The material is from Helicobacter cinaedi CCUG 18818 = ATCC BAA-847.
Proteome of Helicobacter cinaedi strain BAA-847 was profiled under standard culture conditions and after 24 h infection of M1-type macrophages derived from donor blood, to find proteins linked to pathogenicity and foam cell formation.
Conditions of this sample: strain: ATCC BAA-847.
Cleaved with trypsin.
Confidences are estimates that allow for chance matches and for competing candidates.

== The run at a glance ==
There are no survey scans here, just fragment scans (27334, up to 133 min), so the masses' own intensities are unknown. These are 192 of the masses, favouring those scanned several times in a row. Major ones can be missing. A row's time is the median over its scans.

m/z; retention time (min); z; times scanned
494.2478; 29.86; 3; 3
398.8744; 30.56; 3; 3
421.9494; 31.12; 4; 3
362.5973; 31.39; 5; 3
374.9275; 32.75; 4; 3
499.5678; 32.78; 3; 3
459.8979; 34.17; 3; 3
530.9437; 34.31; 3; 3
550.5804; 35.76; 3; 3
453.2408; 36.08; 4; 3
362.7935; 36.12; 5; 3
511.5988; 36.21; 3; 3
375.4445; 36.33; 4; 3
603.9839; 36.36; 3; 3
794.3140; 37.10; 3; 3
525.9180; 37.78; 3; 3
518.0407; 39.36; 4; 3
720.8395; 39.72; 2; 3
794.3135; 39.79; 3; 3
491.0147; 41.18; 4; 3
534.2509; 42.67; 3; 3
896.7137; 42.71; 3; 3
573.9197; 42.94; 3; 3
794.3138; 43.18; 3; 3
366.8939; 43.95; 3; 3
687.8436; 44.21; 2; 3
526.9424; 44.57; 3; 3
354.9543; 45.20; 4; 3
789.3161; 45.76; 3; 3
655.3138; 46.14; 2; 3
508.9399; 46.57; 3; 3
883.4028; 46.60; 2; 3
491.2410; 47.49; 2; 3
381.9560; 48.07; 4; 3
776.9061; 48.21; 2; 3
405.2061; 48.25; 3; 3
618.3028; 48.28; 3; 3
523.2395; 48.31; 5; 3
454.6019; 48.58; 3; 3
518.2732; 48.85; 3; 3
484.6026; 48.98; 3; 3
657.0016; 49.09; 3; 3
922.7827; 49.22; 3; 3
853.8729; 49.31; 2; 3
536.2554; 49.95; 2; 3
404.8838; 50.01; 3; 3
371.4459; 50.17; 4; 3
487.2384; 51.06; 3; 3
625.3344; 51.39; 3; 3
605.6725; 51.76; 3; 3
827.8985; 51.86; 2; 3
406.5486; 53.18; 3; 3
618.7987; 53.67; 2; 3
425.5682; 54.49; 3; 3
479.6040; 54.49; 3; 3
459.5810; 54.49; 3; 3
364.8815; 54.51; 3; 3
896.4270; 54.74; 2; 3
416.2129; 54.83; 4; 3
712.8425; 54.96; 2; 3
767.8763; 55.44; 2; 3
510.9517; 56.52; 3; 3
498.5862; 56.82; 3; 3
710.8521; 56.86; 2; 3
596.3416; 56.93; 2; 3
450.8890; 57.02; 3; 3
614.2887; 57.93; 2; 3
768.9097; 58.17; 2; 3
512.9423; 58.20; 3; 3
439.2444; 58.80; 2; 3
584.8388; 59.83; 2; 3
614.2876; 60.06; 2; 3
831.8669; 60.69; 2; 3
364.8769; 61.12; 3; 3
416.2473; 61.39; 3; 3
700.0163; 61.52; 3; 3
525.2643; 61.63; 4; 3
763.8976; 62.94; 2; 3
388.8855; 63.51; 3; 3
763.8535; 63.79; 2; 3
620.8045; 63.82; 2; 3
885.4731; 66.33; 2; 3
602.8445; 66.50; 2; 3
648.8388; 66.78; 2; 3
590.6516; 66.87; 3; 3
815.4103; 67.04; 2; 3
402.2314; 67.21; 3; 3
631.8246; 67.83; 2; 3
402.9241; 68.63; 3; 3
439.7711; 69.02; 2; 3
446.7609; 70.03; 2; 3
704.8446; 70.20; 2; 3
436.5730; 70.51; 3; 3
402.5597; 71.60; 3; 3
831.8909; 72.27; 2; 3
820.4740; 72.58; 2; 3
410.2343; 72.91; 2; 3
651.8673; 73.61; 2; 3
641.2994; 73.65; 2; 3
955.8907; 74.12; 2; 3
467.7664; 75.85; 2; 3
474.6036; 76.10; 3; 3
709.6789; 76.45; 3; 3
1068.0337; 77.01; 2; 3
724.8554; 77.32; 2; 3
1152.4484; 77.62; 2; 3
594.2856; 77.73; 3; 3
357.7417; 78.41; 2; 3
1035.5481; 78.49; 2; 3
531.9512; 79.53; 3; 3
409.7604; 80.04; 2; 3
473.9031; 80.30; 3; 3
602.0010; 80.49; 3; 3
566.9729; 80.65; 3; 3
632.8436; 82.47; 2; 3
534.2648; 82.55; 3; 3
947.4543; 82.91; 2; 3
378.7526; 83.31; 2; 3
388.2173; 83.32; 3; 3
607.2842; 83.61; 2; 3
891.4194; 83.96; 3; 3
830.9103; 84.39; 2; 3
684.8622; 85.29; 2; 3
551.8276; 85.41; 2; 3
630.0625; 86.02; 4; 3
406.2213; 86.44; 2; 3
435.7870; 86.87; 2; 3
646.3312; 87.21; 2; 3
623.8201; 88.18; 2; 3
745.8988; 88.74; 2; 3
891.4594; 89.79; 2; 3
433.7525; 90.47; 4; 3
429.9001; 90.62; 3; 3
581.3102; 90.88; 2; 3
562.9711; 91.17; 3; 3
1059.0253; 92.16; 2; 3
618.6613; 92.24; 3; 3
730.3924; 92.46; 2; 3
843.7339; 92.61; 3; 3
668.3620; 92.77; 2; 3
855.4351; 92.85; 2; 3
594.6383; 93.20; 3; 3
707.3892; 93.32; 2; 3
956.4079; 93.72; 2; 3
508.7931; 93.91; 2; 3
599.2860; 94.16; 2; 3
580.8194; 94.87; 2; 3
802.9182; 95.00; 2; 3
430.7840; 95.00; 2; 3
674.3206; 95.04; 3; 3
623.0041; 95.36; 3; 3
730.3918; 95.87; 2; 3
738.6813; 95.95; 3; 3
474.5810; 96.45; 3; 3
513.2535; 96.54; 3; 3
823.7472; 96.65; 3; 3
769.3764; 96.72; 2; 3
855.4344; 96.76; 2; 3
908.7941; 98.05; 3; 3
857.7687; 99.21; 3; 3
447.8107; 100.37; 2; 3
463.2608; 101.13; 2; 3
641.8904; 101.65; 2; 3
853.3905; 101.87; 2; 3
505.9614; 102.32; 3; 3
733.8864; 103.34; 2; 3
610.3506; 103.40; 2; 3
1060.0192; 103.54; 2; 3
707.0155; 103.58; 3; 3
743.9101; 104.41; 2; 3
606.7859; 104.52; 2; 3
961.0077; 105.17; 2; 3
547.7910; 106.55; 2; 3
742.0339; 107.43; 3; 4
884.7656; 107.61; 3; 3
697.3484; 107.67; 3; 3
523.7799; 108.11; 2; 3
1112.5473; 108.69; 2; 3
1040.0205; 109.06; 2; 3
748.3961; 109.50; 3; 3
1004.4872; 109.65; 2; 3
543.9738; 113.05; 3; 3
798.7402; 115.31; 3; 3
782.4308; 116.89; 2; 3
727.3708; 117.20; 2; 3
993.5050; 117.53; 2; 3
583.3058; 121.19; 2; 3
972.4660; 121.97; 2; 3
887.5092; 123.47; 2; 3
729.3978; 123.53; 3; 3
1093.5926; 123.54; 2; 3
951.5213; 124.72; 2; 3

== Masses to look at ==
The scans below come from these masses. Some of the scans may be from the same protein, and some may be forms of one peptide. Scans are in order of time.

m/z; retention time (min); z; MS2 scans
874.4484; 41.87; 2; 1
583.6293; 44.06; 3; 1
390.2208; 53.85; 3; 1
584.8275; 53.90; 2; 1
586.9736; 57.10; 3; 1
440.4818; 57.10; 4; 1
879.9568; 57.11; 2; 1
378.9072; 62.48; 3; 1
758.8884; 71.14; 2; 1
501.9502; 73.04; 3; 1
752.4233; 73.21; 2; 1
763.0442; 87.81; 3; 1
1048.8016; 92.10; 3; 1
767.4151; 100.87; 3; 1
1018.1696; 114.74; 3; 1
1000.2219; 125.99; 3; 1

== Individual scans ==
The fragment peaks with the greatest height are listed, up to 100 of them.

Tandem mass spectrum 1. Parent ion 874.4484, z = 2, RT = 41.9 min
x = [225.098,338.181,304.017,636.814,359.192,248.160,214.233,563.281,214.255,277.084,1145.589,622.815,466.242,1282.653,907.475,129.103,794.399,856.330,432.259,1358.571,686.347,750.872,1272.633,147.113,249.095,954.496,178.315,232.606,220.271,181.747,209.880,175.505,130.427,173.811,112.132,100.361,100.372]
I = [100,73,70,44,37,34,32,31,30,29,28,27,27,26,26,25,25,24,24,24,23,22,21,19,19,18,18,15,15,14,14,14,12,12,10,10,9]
Interpreted peaks:
y1 +K	147.113
y2 +T	248.160
y7	794.399
y8 +I	907.475
y10 +TH	1145.589
y11 +H	1282.653
b2 +SH	225.098
b3 +L	338.181
b4 +Q	466.242
b8	954.496
b10++ +GN	563.281
b11 +F	1272.633
b11++	636.814
b12++ +V	686.347
b13++ +E	750.872
y1-H2O	129.103
y3-H2O	359.192
Rank 1: SHLQHTHIGNFVETK (high)

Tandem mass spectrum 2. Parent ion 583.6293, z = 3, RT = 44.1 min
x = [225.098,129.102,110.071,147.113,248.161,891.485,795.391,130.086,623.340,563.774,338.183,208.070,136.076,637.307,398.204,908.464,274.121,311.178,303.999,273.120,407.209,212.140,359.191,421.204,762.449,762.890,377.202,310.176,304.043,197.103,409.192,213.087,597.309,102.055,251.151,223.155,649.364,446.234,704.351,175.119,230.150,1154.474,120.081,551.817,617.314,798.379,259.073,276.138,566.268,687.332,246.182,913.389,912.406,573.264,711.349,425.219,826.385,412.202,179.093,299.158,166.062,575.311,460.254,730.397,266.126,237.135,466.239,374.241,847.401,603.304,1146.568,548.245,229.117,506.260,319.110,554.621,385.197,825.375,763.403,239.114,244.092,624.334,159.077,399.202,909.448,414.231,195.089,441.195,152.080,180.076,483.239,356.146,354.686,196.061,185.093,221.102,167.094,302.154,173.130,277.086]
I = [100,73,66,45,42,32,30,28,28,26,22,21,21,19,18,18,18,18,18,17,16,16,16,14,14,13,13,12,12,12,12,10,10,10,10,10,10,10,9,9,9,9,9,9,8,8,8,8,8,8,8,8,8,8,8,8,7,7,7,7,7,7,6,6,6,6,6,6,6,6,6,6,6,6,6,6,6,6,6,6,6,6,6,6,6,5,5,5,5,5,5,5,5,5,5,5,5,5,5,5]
Relative to scan 1, the neutral mass is about 0.98 Da heavier. The peaks in common include scan 1's b2, b3, b4, y1 and y2. Moved by the same mass, divided by the ion's charge: that scan's b10++ to 563.774, b11++ to 637.307, y7 to 795.391, y8 to 908.464, y10 to 1146.568.
Interpreted peaks:
y1 +K	147.113
y2 +T	248.161
y3 +E	377.202
y5 +FV	623.340
y7 +GN(deam)	795.391
y7++	398.204
y8 +I	908.464
y10 +TH	1146.568
y13++ +LQH	762.890
y14+++ +H	554.621
b2 +SH	225.098
b3 +L	338.183
b4 +Q	466.239
b5 +H	603.304
b5++	302.154
b6 +T	704.351
b7++ +H	421.204
b9++ +IG	506.260
b10++ +N(deam)	563.774
b11++ +F	637.307
y1-H2O	129.102
y1-NH3	130.086
y2-H2O	230.150
y3-H2O	359.191
b7-H2O++	412.202
a2	197.103
internal HT-H2O	221.102
internal HL-CO	223.155
internal VE	229.117
internal HT	239.114
internal HL	251.151
internal QH	266.126
E immonium	102.055
H immonium	110.071
F immonium	120.081
Rank 1: SHLQHTHIGN(deam)FVETK (high)

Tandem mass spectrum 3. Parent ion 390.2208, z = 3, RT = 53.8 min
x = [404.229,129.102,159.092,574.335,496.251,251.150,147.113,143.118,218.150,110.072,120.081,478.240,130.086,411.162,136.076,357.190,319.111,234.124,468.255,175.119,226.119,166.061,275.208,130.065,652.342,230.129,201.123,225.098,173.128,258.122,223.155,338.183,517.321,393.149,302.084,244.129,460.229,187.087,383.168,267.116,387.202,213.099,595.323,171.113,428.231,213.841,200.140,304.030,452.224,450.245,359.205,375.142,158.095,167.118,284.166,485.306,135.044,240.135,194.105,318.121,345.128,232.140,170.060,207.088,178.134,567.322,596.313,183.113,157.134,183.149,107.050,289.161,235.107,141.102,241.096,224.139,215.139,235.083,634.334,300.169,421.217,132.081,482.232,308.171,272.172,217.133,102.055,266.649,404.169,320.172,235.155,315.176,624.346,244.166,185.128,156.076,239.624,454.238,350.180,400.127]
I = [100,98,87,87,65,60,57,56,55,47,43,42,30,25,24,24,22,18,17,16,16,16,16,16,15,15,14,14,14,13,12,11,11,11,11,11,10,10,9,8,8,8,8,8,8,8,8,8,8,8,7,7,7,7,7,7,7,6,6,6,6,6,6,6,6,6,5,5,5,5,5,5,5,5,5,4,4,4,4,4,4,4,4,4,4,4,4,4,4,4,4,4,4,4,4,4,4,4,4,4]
Interpreted peaks:
y1 +K	147.113
y2 +A	218.150
y3 +W	404.229
y5 +GI	574.335
b2 +LH	251.150
b3 +S	338.183
b5 +TG	496.251
b6 +V	595.323
b7 +G	652.342
y1-H2O	129.102
y1-NH3	130.086
y2-H2O	200.140
y2-NH3	201.123
y3-NH3	387.202
y3-NH3++	194.105
b3-H2O	320.172
b4-H2O	421.217
b5-H2O	478.240
b5-H2O++	239.624
b6-H2O++	289.161
b7-H2O	634.334
a2	223.155
a5	468.255
a6	567.322
a7	624.346
internal GI-CO	143.118
internal GI	171.113
internal HS-H2O	207.088
internal HS	225.098
internal WA-CO	230.129
internal WA	258.122
internal IW	300.169
internal GIW	357.190
internal HSTG	383.168
internal GIWA	428.231
H immonium	110.072
W immonium	159.092
Rank 1: LHSTGVGIWAK (high)

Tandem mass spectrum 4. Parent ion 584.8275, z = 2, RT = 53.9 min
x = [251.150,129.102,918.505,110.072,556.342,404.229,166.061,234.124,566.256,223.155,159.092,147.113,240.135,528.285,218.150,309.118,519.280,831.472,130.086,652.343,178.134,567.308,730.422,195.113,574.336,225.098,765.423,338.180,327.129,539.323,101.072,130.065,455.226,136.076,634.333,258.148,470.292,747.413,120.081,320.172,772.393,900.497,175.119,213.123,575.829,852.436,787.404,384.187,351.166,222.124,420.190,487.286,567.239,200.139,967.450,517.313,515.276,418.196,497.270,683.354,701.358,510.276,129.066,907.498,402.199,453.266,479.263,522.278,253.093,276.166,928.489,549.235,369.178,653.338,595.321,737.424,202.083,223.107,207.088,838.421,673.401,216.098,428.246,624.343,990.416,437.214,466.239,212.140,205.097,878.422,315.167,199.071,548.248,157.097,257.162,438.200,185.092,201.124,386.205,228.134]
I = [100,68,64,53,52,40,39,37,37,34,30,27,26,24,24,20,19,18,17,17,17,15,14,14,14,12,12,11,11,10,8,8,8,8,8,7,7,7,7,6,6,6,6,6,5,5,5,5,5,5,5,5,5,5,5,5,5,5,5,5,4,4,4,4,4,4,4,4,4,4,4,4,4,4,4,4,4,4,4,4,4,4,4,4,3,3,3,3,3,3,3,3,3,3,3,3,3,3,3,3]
The same neutral mass as scan 3, at another charge and at about the same time. The peaks in common include that scan's b2, b3, b6, b7, y1, y2, y3 and y5.
Interpreted peaks:
y1 +K	147.113
y2 +A	218.150
y3 +W	404.229
y4 +I	517.313
y5 +G	574.336
y6 +V	673.401
y7 +G	730.422
y8 +T	831.472
y9 +S	918.505
y10++ +H	528.285
b2 +LH	251.150
b3 +S	338.180
b6 +TGV	595.321
b7 +G	652.343
b8 +I	765.423
y1-H2O	129.102
y1-NH3	130.086
y2-H2O	200.139
y2-NH3	201.124
y9-H2O	900.497
y10-H2O++	519.280
b3-H2O	320.172
b7-H2O	634.333
b8-H2O	747.413
a2	223.155
a7	624.343
p-H2O++	575.829
internal GV	157.097
internal HS-H2O	207.088
internal HS	225.098
internal TGVG	315.167
H immonium	110.072
W immonium	159.092
Rank 1: LHSTGVGIWAK (high)

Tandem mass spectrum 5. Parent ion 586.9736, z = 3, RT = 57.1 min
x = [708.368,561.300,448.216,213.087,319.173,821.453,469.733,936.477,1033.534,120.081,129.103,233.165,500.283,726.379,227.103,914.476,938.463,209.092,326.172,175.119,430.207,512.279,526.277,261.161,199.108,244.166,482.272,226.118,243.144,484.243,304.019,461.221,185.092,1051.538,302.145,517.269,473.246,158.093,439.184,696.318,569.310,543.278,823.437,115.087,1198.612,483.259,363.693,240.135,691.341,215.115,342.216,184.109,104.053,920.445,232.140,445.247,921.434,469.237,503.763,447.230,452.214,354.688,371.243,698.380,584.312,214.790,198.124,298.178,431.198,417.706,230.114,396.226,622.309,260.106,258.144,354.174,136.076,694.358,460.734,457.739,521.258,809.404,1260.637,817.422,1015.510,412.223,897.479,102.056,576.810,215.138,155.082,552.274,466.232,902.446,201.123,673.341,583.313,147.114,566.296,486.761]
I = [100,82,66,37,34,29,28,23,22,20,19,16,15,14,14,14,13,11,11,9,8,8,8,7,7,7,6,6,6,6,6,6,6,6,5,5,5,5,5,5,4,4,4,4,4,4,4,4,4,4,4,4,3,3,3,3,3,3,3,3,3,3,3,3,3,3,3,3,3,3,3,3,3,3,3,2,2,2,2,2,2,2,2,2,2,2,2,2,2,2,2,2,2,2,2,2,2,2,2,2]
Interpreted peaks:
y1 +R	175.119
y2 +G	232.140
y3 +S	319.173
y4 +E	448.216
y5 +I	561.300
y6 +F	708.368
y6++	354.688
y7 +I	821.453
y8 +D	936.477
y9 +P	1033.534
y9++	517.269
b2 +NK	243.144
b3 +K	371.243
b4 +E	500.283
b6 +PE	726.379
b6++	363.693
b7 +P	823.437
b7++	412.223
b8 +D	938.463
b8++	469.733
b9 +I	1051.538
b9++	526.277
b10 +F	1198.612
y1-NH3	158.093
y2-NH3	215.115
y3-NH3	302.145
y4-H2O	430.207
y6-NH3	691.341
b2-NH3	226.118
b4-H2O	482.272
b4-NH3	483.259
b8-H2O	920.445
b8-NH3	921.434
b8-NH3++	461.221
a6	698.380
internal PD-CO	185.092
internal EP-CO	199.108
internal EP-H2O	209.092
internal PD	213.087
internal EP	227.103
internal IF-CO	233.165
internal KE-H2O	240.135
internal KE	258.144
internal IF	261.161
internal PDI	326.172
internal PEPD	439.184
internal KEPE	484.243
E immonium	102.056
F immonium	120.081
Rank 1: NKKEPEPDIFIESGR (high)

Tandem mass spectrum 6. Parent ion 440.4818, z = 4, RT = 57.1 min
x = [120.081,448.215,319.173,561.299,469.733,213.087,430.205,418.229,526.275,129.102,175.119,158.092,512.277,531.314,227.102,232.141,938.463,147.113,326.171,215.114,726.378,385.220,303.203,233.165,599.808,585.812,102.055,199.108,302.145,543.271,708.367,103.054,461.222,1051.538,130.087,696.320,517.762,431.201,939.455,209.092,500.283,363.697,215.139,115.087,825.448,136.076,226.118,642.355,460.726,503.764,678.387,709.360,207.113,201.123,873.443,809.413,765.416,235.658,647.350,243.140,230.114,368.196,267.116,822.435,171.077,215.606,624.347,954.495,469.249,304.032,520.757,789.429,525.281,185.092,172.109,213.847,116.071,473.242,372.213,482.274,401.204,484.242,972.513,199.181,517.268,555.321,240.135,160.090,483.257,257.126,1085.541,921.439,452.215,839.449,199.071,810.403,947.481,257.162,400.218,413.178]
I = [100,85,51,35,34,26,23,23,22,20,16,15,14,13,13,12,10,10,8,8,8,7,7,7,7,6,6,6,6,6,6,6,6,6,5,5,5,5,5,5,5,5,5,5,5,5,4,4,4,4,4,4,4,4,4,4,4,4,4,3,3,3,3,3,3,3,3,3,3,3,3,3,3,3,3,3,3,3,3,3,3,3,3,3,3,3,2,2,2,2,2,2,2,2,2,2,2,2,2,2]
Same neutral mass as scan 5, in a different charge state and at about the same time. Recurring here: that scan's b9++, y1, y2, y3, y4, y5, y6 and y9++.
Interpreted peaks:
y1 +R	175.119
y2 +G	232.141
y3 +S	319.173
y3++	160.090
y4 +E	448.215
y5 +I	561.299
y6 +F	708.367
y9++ +PDI	517.268
b4	500.283
b6 +PE	726.378
b6++	363.697
b8 +PD	938.463
b8++	469.733
b9 +I	1051.538
b9++	526.275
b10++ +F	599.808
y1-NH3	158.092
y2-NH3	215.114
y3-NH3	302.145
y4-H2O	430.205
y4-H2O++	215.606
b2-NH3	226.118
b4-H2O	482.274
b4-NH3	483.257
b8-NH3	921.439
b8-H2O++	460.726
b8-NH3++	461.222
b9-NH3++	517.762
b11-H2O++	647.350
internal PD-CO	185.092
internal EP-CO	199.108
internal EP-H2O	209.092
internal PD	213.087
internal EP	227.102
internal PDI	326.171
internal PDIF	473.242
internal KEPE	484.242
E immonium	102.055
F immonium	120.081
Rank 1: NKKEPEPDIFIESGR (high)

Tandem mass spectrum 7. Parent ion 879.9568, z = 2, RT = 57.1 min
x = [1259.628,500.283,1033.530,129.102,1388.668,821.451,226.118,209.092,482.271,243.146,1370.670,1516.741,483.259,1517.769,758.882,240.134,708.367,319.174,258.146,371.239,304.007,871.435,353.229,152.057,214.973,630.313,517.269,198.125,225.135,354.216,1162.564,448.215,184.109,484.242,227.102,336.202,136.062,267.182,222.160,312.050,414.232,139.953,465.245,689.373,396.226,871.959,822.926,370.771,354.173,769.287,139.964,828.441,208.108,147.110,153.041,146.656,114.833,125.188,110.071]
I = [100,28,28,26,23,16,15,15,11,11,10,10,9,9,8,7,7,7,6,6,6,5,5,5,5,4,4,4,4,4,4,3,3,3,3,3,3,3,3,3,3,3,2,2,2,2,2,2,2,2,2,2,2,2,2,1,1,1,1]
Same neutral mass as scan 5, at another charge and at about the same time. The peaks in common include scan 5's b3, b4, y3, y4, y6, y7, y9 and y9++.
Interpreted peaks:
y3 +SGR	319.174
y4 +E	448.215
y6 +FI	708.367
y7 +I	821.451
y9 +PD	1033.530
y9++	517.269
y10 +E	1162.564
y11 +P	1259.628
y11++	630.313
y12 +E	1388.668
y13 +K	1516.741
y13++	758.882
y14++ +K	822.926
b2 +NK	243.146
b3 +K	371.239
b4 +E	500.283
y12-H2O	1370.670
b2-H2O	225.135
b2-NH3	226.118
b3-H2O	353.229
b3-NH3	354.216
b4-H2O	482.271
b4-NH3	483.259
p-NH3++	871.435
internal EP-H2O	209.092
internal EP	227.102
internal KE-H2O	240.134
internal KE	258.146
internal KEPE	484.242
Rank 1: NKKEPEPDIFIESGR (high)

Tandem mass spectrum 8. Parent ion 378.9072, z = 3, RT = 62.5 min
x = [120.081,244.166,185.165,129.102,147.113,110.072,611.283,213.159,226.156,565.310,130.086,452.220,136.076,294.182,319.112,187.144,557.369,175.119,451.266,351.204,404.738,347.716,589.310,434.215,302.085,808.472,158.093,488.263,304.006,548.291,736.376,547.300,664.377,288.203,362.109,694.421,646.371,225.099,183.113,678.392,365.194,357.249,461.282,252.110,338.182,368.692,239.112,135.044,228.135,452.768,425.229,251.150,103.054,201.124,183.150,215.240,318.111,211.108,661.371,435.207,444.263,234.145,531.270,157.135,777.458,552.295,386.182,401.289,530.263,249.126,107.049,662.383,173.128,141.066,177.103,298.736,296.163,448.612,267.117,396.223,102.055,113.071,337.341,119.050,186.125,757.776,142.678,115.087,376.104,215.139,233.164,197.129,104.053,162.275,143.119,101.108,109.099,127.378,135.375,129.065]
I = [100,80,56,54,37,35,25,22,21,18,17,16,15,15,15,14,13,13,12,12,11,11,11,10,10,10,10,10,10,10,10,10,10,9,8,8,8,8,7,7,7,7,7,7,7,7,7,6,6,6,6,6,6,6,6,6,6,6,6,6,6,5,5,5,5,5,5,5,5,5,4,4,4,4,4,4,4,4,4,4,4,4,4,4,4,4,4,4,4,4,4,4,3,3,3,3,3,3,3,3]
Interpreted peaks:
y1 +K	147.113
y2 +P	244.166
y3 +L	357.249
y5 +SI	557.369
y6 +H	694.421
y6++	347.716
y7 +N	808.472
y7++	404.738
y8++ +L	461.282
b2 +IV	213.159
b6	664.377
b7 +I	777.458
y1-H2O	129.102
y1-NH3	130.086
y2-H2O	226.156
y7-NH3++	396.223
y8-NH3++	452.768
b6-H2O	646.371
a2	185.165
internal HSI	338.182
internal LNH	365.194
internal HSIL	451.266
K immonium	101.108
H immonium	110.072
Rank 1: IVLNHSILPK as its M+1 isotope (fairly high)
Probable co-eluting peptide: NATLFTHFGK, 3+, precursor 379.20. Ions: y3 351.204, y4 488.263, y5 589.310, y6 736.376

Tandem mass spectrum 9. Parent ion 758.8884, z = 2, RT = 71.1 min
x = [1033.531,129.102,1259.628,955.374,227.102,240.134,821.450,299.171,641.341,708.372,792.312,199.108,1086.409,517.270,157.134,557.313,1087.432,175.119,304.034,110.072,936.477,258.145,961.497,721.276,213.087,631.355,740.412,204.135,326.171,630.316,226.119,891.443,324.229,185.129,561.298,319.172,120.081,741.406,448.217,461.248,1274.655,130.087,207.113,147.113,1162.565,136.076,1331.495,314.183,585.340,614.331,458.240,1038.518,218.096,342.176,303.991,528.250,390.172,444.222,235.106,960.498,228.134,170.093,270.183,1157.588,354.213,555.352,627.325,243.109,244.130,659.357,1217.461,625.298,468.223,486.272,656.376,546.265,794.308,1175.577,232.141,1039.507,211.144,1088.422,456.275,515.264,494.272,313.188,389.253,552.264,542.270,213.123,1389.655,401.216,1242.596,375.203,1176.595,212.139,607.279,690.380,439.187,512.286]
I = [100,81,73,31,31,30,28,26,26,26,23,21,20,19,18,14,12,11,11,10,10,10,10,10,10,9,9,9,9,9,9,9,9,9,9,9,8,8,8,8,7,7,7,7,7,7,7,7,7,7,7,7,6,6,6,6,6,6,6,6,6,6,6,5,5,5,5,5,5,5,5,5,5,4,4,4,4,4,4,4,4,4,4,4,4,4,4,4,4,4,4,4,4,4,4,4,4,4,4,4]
Compared with scan 6, the neutral mass is about 242.14 Da lighter. Recurring here: that scan's y1, y2, y3, y4, y5, y6 and y9++. Shifted by that mass: that scan's b4 to 258.145 (b2 here).
Interpreted peaks:
y1 +R	175.119
y2 +G	232.141
y3 +S	319.172
y4 +E	448.217
y5 +I	561.298
y6 +F	708.372
y7 +I	821.450
y8 +D	936.477
y9 +P	1033.531
y9++	517.270
y10 +E	1162.565
y11 +P	1259.628
y11++	630.316
b2 +KE	258.145
y11-NH3	1242.596
b2-H2O	240.134
internal PDI	326.171
internal PEPDI	552.264
F immonium	120.081
Rank 1: KEPEPDIFIESGR (high)

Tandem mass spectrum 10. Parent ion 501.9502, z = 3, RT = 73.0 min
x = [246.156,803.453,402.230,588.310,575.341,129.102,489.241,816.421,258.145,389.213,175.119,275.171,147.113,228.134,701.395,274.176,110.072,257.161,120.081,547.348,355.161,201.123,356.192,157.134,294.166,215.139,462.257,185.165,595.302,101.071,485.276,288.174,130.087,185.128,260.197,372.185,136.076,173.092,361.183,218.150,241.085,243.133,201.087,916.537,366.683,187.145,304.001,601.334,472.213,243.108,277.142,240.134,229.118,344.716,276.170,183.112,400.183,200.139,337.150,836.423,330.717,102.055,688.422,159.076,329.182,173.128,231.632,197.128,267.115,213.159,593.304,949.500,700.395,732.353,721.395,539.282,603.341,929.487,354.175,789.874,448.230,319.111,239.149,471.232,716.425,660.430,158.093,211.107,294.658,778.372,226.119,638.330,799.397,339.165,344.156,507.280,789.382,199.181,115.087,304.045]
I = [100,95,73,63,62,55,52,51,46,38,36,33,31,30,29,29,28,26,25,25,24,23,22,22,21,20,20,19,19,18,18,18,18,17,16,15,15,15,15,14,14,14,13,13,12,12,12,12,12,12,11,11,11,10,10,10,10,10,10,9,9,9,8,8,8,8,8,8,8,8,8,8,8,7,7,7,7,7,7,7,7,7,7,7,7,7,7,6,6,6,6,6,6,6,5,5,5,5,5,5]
Interpreted peaks:
y1 +R	175.119
y2 +A	246.156
y3 +D	361.183
y4 +Q	489.241
y5 +V	588.310
y5++	294.658
y6 +I	701.395
y7 +D	816.421
b2 +HR	294.166
b4 +PA	462.257
b4++	231.632
b5 +L	575.341
b5++	288.174
b6 +I	688.422
b6++	344.716
b7 +D	803.453
b7++	402.230
b8 +I	916.537
y1-NH3	158.093
y3-NH3	344.156
y4-H2O	471.232
y4-NH3	472.213
y7-NH3	799.397
b2-NH3	277.142
a5	547.348
a6	660.430
internal AL-CO	157.134
internal AL	185.128
internal IV-CO	185.165
internal VQ-CO	200.139
internal ID-CO	201.123
internal IV	213.159
internal VQ	228.134
internal ID	229.118
Q immonium	101.071
H immonium	110.072
Rank 1: HRPALIDIVQDAR (high)

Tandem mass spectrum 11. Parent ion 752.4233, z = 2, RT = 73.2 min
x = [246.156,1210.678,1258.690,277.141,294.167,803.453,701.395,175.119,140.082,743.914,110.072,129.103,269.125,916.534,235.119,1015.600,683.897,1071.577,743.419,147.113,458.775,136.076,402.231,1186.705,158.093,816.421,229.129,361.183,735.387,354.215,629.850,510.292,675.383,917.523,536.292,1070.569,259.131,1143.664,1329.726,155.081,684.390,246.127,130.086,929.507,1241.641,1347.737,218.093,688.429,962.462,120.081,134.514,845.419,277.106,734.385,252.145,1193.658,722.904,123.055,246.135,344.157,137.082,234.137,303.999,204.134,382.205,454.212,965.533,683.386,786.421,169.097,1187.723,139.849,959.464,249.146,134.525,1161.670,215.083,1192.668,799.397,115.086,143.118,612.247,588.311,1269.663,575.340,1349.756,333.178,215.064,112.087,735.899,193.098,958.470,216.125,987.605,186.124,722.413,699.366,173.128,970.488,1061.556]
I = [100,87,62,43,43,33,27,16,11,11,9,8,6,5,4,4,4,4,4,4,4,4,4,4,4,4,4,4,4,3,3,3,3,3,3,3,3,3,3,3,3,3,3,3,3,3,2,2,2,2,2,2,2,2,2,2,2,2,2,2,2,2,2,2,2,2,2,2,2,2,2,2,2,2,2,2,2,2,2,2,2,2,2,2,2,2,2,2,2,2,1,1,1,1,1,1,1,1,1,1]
Same neutral mass as scan 10, in a different charge state and at about the same time. Recurring here: that scan's b7++, b8, y1, y2, y3, y5, y6 and y7.
Interpreted peaks:
y1 +R	175.119
y2 +A	246.156
y3 +D	361.183
y5 +VQ	588.311
y6 +I	701.395
y7 +D	816.421
y8 +I	929.507
y11 +PAL	1210.678
y12++ +R	683.897
b2 +HR	294.167
b5 +PAL	575.340
b6 +I	688.429
b7 +D	803.453
b7++	402.231
b8 +I	916.534
b8++	458.775
b9 +V	1015.600
b10 +Q	1143.664
b11 +D	1258.690
b11++	629.850
b12 +A	1329.726
y1-NH3	158.093
y2-NH3	229.129
y3-NH3	344.157
y6-H2O	683.386
y7-NH3	799.397
y11-H2O	1192.668
y11-NH3	1193.658
y12-NH3	1349.756
y12-NH3++	675.383
b2-NH3	277.141
b7-NH3	786.421
a9	987.605
p-H2O++	743.419
p-NH3++	743.914
internal PA	169.097
internal PALID	510.292
H immonium	110.072
R-NH3 immonium	112.087
Rank 1: HRPALIDIVQDAR (high)

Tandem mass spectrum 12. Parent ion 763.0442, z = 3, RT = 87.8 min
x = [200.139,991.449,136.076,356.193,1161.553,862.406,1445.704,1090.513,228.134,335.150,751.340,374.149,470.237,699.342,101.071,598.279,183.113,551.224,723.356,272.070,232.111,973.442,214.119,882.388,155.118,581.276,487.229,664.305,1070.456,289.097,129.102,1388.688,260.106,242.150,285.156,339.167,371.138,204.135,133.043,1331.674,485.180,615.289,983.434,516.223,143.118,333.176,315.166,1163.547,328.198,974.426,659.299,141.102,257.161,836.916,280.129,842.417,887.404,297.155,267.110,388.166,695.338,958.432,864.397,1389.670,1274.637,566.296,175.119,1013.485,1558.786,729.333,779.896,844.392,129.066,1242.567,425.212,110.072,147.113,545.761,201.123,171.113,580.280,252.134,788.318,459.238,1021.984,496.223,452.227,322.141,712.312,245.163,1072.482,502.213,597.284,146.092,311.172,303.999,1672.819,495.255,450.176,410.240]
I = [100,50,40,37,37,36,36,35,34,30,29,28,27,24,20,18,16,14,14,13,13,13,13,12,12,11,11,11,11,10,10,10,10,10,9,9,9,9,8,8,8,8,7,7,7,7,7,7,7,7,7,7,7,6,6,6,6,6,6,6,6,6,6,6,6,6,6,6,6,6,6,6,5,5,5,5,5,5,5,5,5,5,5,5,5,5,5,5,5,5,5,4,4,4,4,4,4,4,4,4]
Interpreted peaks:
y1 +K	147.113
y2 +G	204.135
y3 +E	333.176
y4 +H	470.237
y6 +TQ	699.342
y7 +Y	862.406
y8 +E	991.449
y8++	496.223
y9 +V	1090.513
y9++	545.761
y10 +A	1161.553
y10++	581.276
y11 +L	1274.637
y12 +G	1331.674
y13 +G	1388.688
y14 +G	1445.704
y14++	723.356
y15 +I	1558.786
y15++	779.896
y16 +N	1672.819
y16++	836.916
b2 +NL	228.134
b3 +Q	356.193
b4 +C(cam)	516.223
b5 +V	615.289
b6 +N	729.333
b7 +I	842.417
b10 +GGG	1013.485
y1-H2O	129.102
y3-H2O	315.166
y4-H2O	452.227
y5-H2O	580.280
y7-H2O	844.392
y8-H2O	973.442
y8-NH3	974.426
y8-H2O++	487.229
y19-NH3++	1021.984
b3-NH3	339.167
b5-H2O	597.284
b6-NH3	712.312
a2	200.139
a3	328.198
internal IG-CO	143.118
internal IG	171.113
internal VN	214.119
internal C(cam)V-CO	232.111
internal LQ	242.150
internal C(cam)V	260.106
internal HE	267.110
internal NIG	285.156
internal QC(cam)	289.097
internal C(cam)VN	374.149
internal QC(cam)V	388.166
Q immonium	101.071
H immonium	110.072
C(cam) immonium	133.043
Y immonium	136.076
Rank 1: NLQC(cam)VNIGGGLAVEYTQHEGK (high)

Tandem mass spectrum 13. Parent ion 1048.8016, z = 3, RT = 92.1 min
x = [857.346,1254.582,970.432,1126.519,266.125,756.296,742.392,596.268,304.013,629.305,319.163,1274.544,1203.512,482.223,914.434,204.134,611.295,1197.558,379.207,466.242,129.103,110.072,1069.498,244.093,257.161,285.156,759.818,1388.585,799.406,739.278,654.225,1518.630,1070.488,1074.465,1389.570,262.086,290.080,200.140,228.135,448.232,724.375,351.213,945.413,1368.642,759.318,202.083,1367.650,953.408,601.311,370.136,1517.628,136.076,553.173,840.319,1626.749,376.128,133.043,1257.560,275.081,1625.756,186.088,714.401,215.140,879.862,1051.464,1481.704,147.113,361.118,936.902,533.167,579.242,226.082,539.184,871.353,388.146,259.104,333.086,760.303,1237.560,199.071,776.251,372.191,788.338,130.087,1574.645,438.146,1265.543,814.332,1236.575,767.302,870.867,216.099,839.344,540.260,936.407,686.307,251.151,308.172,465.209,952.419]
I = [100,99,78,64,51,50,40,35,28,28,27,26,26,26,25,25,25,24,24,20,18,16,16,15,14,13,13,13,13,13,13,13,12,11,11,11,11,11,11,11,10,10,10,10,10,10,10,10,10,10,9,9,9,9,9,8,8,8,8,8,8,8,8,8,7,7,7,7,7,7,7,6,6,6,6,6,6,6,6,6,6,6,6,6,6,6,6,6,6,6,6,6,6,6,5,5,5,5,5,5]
Interpreted peaks:
y1 +K	147.113
y2 +G	204.134
y3 +D	319.163
y4 +Y	482.223
y5 +N	596.268
y6 +C(cam)	756.296
y7 +T	857.346
y8 +I	970.432
y9 +V	1069.498
y10 +G	1126.519
y11 +A	1197.558
y12 +G	1254.582
y13 +I	1367.650
y14 +N	1481.704
y16 +GS	1625.756
y24++	1257.560
b3 +AGH	266.125
b4 +L	379.207
b5 +S	466.242
b6 +Y	629.305
b7 +L	742.392
b8 +G	799.406
b9 +D	914.434
b10 +C(cam)	1074.465
b11 +E	1203.512
b12 +A	1274.544
b13 +N	1388.585
b14 +E	1517.628
b14++	759.318
b15 +G	1574.645
y1-H2O	129.103
y1-NH3	130.087
y5-NH3	579.242
y6-NH3	739.278
y6-NH3++	370.136
y7-H2O	839.344
y7-NH3	840.319
y8-H2O	952.419
y8-NH3	953.408
y12-H2O	1236.575
y12-NH3	1237.560
b5-H2O	448.232
b6-H2O	611.295
b7-H2O	724.375
b17-NH3++	879.862
b18-NH3++	936.407
b25-NH3++	1265.543
a4	351.213
a6	601.311
internal AN	186.088
internal NI-CO	200.140
internal SN	202.083
internal IT	215.140
internal NE-CO	216.099
internal NE-H2O	226.082
internal NI	228.135
internal NE	244.093
internal HL	251.151
internal GSN	259.104
internal TC(cam)	262.086
internal C(cam)N	275.081
internal NIG	285.156
internal C(cam)E	290.080
internal GHL	308.172
internal GDC(cam)	333.086
internal C(cam)EA	361.118
internal GSNI	372.191
internal TC(cam)N	376.128
internal NEGS	388.146
internal C(cam)NY	438.146
internal C(cam)NYD	553.173
H immonium	110.072
C(cam) immonium	133.043
Y immonium	136.076
b14++ isotope	759.818
b18-NH3++ isotope	936.902
y13 isotope	1368.642
b14 isotope	1518.630
y16 isotope	1626.749
Rank 1: AGHLSYLGDC(cam)EANEGSNIGAGVITC(cam)NYDGK as its M+2 isotope (high)

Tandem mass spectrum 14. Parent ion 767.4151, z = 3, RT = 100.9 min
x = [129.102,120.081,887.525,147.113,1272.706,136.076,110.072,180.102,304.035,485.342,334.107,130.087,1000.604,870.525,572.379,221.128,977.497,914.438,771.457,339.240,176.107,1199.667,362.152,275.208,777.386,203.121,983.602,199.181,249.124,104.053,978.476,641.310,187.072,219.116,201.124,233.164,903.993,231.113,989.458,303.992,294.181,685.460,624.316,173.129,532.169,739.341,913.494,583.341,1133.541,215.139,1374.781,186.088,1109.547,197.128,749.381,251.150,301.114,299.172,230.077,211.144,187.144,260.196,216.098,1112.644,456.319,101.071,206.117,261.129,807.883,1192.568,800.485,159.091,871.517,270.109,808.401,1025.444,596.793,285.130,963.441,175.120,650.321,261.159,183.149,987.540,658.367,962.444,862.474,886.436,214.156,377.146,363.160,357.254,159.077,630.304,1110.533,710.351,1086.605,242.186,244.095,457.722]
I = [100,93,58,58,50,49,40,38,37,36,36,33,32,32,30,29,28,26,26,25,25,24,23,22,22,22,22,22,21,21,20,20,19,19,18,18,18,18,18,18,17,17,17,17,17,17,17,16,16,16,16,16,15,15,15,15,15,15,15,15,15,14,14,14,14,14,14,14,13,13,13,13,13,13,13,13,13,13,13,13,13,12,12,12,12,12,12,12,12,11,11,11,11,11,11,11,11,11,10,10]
Interpreted peaks:
y1 +K	147.113
y2 +K	275.208
y4 +PL	485.342
y5 +S	572.379
y6 +I	685.460
y7 +D	800.485
y8 +S	887.525
y9 +I	1000.604
y12 +GSQ	1272.706
y16++	903.993
b2 +FT	249.124
b5 +MIH	630.304
b6 +F	777.386
b7 +H	914.438
b7++	457.722
b11++	650.321
b14++ +ISD	807.883
y1-H2O	129.102
y1-NH3	130.087
b2-H2O	231.113
b3-H2O	362.152
b11-H2O++	641.310
a2	221.128
a6	749.381
a7	886.436
internal PLK	339.240
Q immonium	101.071
M immonium	104.053
H immonium	110.072
F immonium	120.081
Rank 1: FTMIHFHIGSQISDISPLKK as its M+1 isotope (high)

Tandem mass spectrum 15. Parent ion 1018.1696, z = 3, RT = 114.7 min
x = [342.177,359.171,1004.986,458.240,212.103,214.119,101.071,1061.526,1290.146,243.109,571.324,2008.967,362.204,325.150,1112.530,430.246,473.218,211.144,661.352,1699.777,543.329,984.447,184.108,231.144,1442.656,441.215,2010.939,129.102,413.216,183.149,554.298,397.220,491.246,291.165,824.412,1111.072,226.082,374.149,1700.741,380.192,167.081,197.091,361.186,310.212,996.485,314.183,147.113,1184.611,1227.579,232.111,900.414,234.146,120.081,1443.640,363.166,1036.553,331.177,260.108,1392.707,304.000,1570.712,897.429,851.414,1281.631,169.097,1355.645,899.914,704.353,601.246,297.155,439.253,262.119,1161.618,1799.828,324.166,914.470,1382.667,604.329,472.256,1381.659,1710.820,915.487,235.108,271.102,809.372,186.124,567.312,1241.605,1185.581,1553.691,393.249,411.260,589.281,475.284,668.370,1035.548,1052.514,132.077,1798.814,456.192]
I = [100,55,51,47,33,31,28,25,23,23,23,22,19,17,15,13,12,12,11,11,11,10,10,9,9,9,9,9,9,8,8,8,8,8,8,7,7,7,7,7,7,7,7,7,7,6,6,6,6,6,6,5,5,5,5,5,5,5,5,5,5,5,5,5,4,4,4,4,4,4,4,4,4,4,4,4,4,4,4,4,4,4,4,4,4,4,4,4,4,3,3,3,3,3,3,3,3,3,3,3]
Interpreted peaks:
y1 +K	147.113
y2 +S	234.146
y3 +G	291.165
y4 +A	362.204
y5 +E	491.246
y6 +L	604.329
y7 +G	661.352
y7++	331.177
y8 +Y	824.412
y9 +C(cam)	984.447
y10 +K	1112.530
y11 +D	1227.579
y12 +Q	1355.645
y13 +S	1442.656
y14 +Q	1570.712
y15 +E	1699.777
y16 +V	1798.814
y16++	899.914
y18 +PL	2008.967
y18++	1004.986
y19++ +L	1061.526
y20++ +V	1111.072
y21++ +F	1184.611
y22++ +N	1241.605
y23++ +P	1290.146
b2 +VN	214.119
b3 +Q	342.177
b4 +M	473.218
y1-H2O	129.102
y14-NH3	1553.691
y18-NH3++	996.485
y19-H2O++	1052.514
y23-NH3++	1281.631
b2-NH3	197.091
b3-H2O	324.166
b3-NH3	325.150
b4-NH3	456.192
a2	186.124
a3	314.183
internal LP-CO	183.149
internal PN-CO	184.108
internal LP	211.144
internal PN	212.103
internal QM-CO	232.111
internal NQ	243.109
internal QM	260.108
internal NF	262.119
internal VLP	310.212
internal PNF	359.171
internal NFV	361.186
internal NQM	374.149
internal PLVE	439.253
internal PNFV	458.240
internal PLVEQ	567.312
internal PNFVL	571.324
Q immonium	101.071
F immonium	120.081
y16++ isotope	900.414
y16 isotope	1799.828
Rank 1: VNQMPNFVLPLVEQSQDKC(cam)YGLEAGSK as its M+1 isotope (high)

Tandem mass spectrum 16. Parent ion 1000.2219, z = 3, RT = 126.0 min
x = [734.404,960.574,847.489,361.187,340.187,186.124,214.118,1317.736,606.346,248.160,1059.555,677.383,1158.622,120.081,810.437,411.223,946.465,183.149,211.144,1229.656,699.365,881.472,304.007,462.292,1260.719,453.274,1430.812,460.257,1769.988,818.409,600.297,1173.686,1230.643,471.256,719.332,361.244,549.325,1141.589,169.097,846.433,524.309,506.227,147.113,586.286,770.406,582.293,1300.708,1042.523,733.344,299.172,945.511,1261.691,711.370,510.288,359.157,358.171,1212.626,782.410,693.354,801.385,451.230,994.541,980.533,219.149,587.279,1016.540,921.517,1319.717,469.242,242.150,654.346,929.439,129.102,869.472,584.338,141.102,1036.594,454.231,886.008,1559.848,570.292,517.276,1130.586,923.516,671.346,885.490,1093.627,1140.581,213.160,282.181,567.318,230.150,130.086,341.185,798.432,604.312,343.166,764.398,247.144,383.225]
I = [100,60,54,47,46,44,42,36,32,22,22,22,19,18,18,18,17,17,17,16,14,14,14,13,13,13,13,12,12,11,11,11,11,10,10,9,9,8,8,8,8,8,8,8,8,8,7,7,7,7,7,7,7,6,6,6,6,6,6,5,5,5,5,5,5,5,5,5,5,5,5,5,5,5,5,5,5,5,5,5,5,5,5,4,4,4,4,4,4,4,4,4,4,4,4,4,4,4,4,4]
Interpreted peaks:
y1 +K	147.113
y2 +T	248.160
y3 +I	361.244
y4 +T	462.292
y5 +S	549.325
y6 +G	606.346
y7 +A	677.383
y8 +G	734.404
y9 +I	847.489
y10 +L	960.574
y12 +NV	1173.686
y13 +S	1260.719
y14 +G	1317.736
y15 +I	1430.812
y16 +E	1559.848
y18 +PL	1769.988
b2 +NV	214.118
b3 +F	361.187
b4 +V	460.257
b5 +G	517.276
b6 +S	604.312
b7 +D	719.332
b8 +V	818.409
b9 +Q	946.465
b10 +L	1059.555
b11 +V	1158.622
b12 +A	1229.656
y1-H2O	129.102
y1-NH3	130.086
y2-H2O	230.150
y14-NH3	1300.708
y26-NH3++	1261.691
b6-NH3	587.279
b8-NH3	801.385
b9-NH3	929.439
b10-NH3	1042.523
b11-NH3	1141.589
b12-NH3	1212.626
a2	186.124
p-NH3+++	994.541
internal AP-CO	141.102
internal AP	169.097
internal PL-CO	183.149
internal PL	211.144
internal LV	213.160
internal VF-CO	219.149
internal QL	242.150
internal VF	247.144
internal APL	282.181
internal IGAG	299.172
internal PLE	340.187
internal GSNV	358.171
internal VGSD	359.157
internal APLE	411.223
internal PLEI	453.274
F immonium	120.081
Rank 1: NVFVGSDVQLVAPLEIGSNVLIGAGSTITK (high)

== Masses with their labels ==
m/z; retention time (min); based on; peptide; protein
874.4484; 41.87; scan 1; SHLQHTHIGNFVETK; glmU
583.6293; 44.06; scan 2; SHLQHTHIGN(deam)FVETK; glmU
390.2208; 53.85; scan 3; LHSTGVGIWAK; speA
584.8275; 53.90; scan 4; LHSTGVGIWAK; speA
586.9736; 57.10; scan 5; NKKEPEPDIFIESGR; speA
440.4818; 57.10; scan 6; NKKEPEPDIFIESGR; speA
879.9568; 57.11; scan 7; NKKEPEPDIFIESGR; speA
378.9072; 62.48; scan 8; IVLNHSILPK as its M+1 isotope; pnp
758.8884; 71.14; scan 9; KEPEPDIFIESGR; speA
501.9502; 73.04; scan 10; HRPALIDIVQDAR; speA
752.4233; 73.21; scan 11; HRPALIDIVQDAR; speA
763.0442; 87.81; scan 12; NLQC(cam)VNIGGGLAVEYTQHEGK; speA
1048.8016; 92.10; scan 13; AGHLSYLGDC(cam)EANEGSNIGAGVITC(cam)NYDGK as its M+2 isotope; glmU
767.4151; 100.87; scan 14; FTMIHFHIGSQISDISPLKK as its M+1 isotope; speA
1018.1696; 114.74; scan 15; VNQMPNFVLPLVEQSQDKC(cam)YGLEAGSK as its M+1 isotope; speA
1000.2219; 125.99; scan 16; NVFVGSDVQLVAPLEIGSNVLIGAGSTITK; glmU

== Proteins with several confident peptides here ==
- Scans 1, 2, 13 and 16: 3 peptides of Bifunctional protein GlmU (glmU, A0ABN0BD29). These scans cover residues 329-343, 352-381 and 391-420 of its 447 residues.
- Scans 3, 4, 5, 6, 7, 9, 10, 11, 12, 14 and 15: 7 peptides of Arginine decarboxylase (speA, A0AAI8QI58). These scans cover residues 27-39, 87-113, 186-196, 227-246, 265-285 and 309-323 of its 616 residues.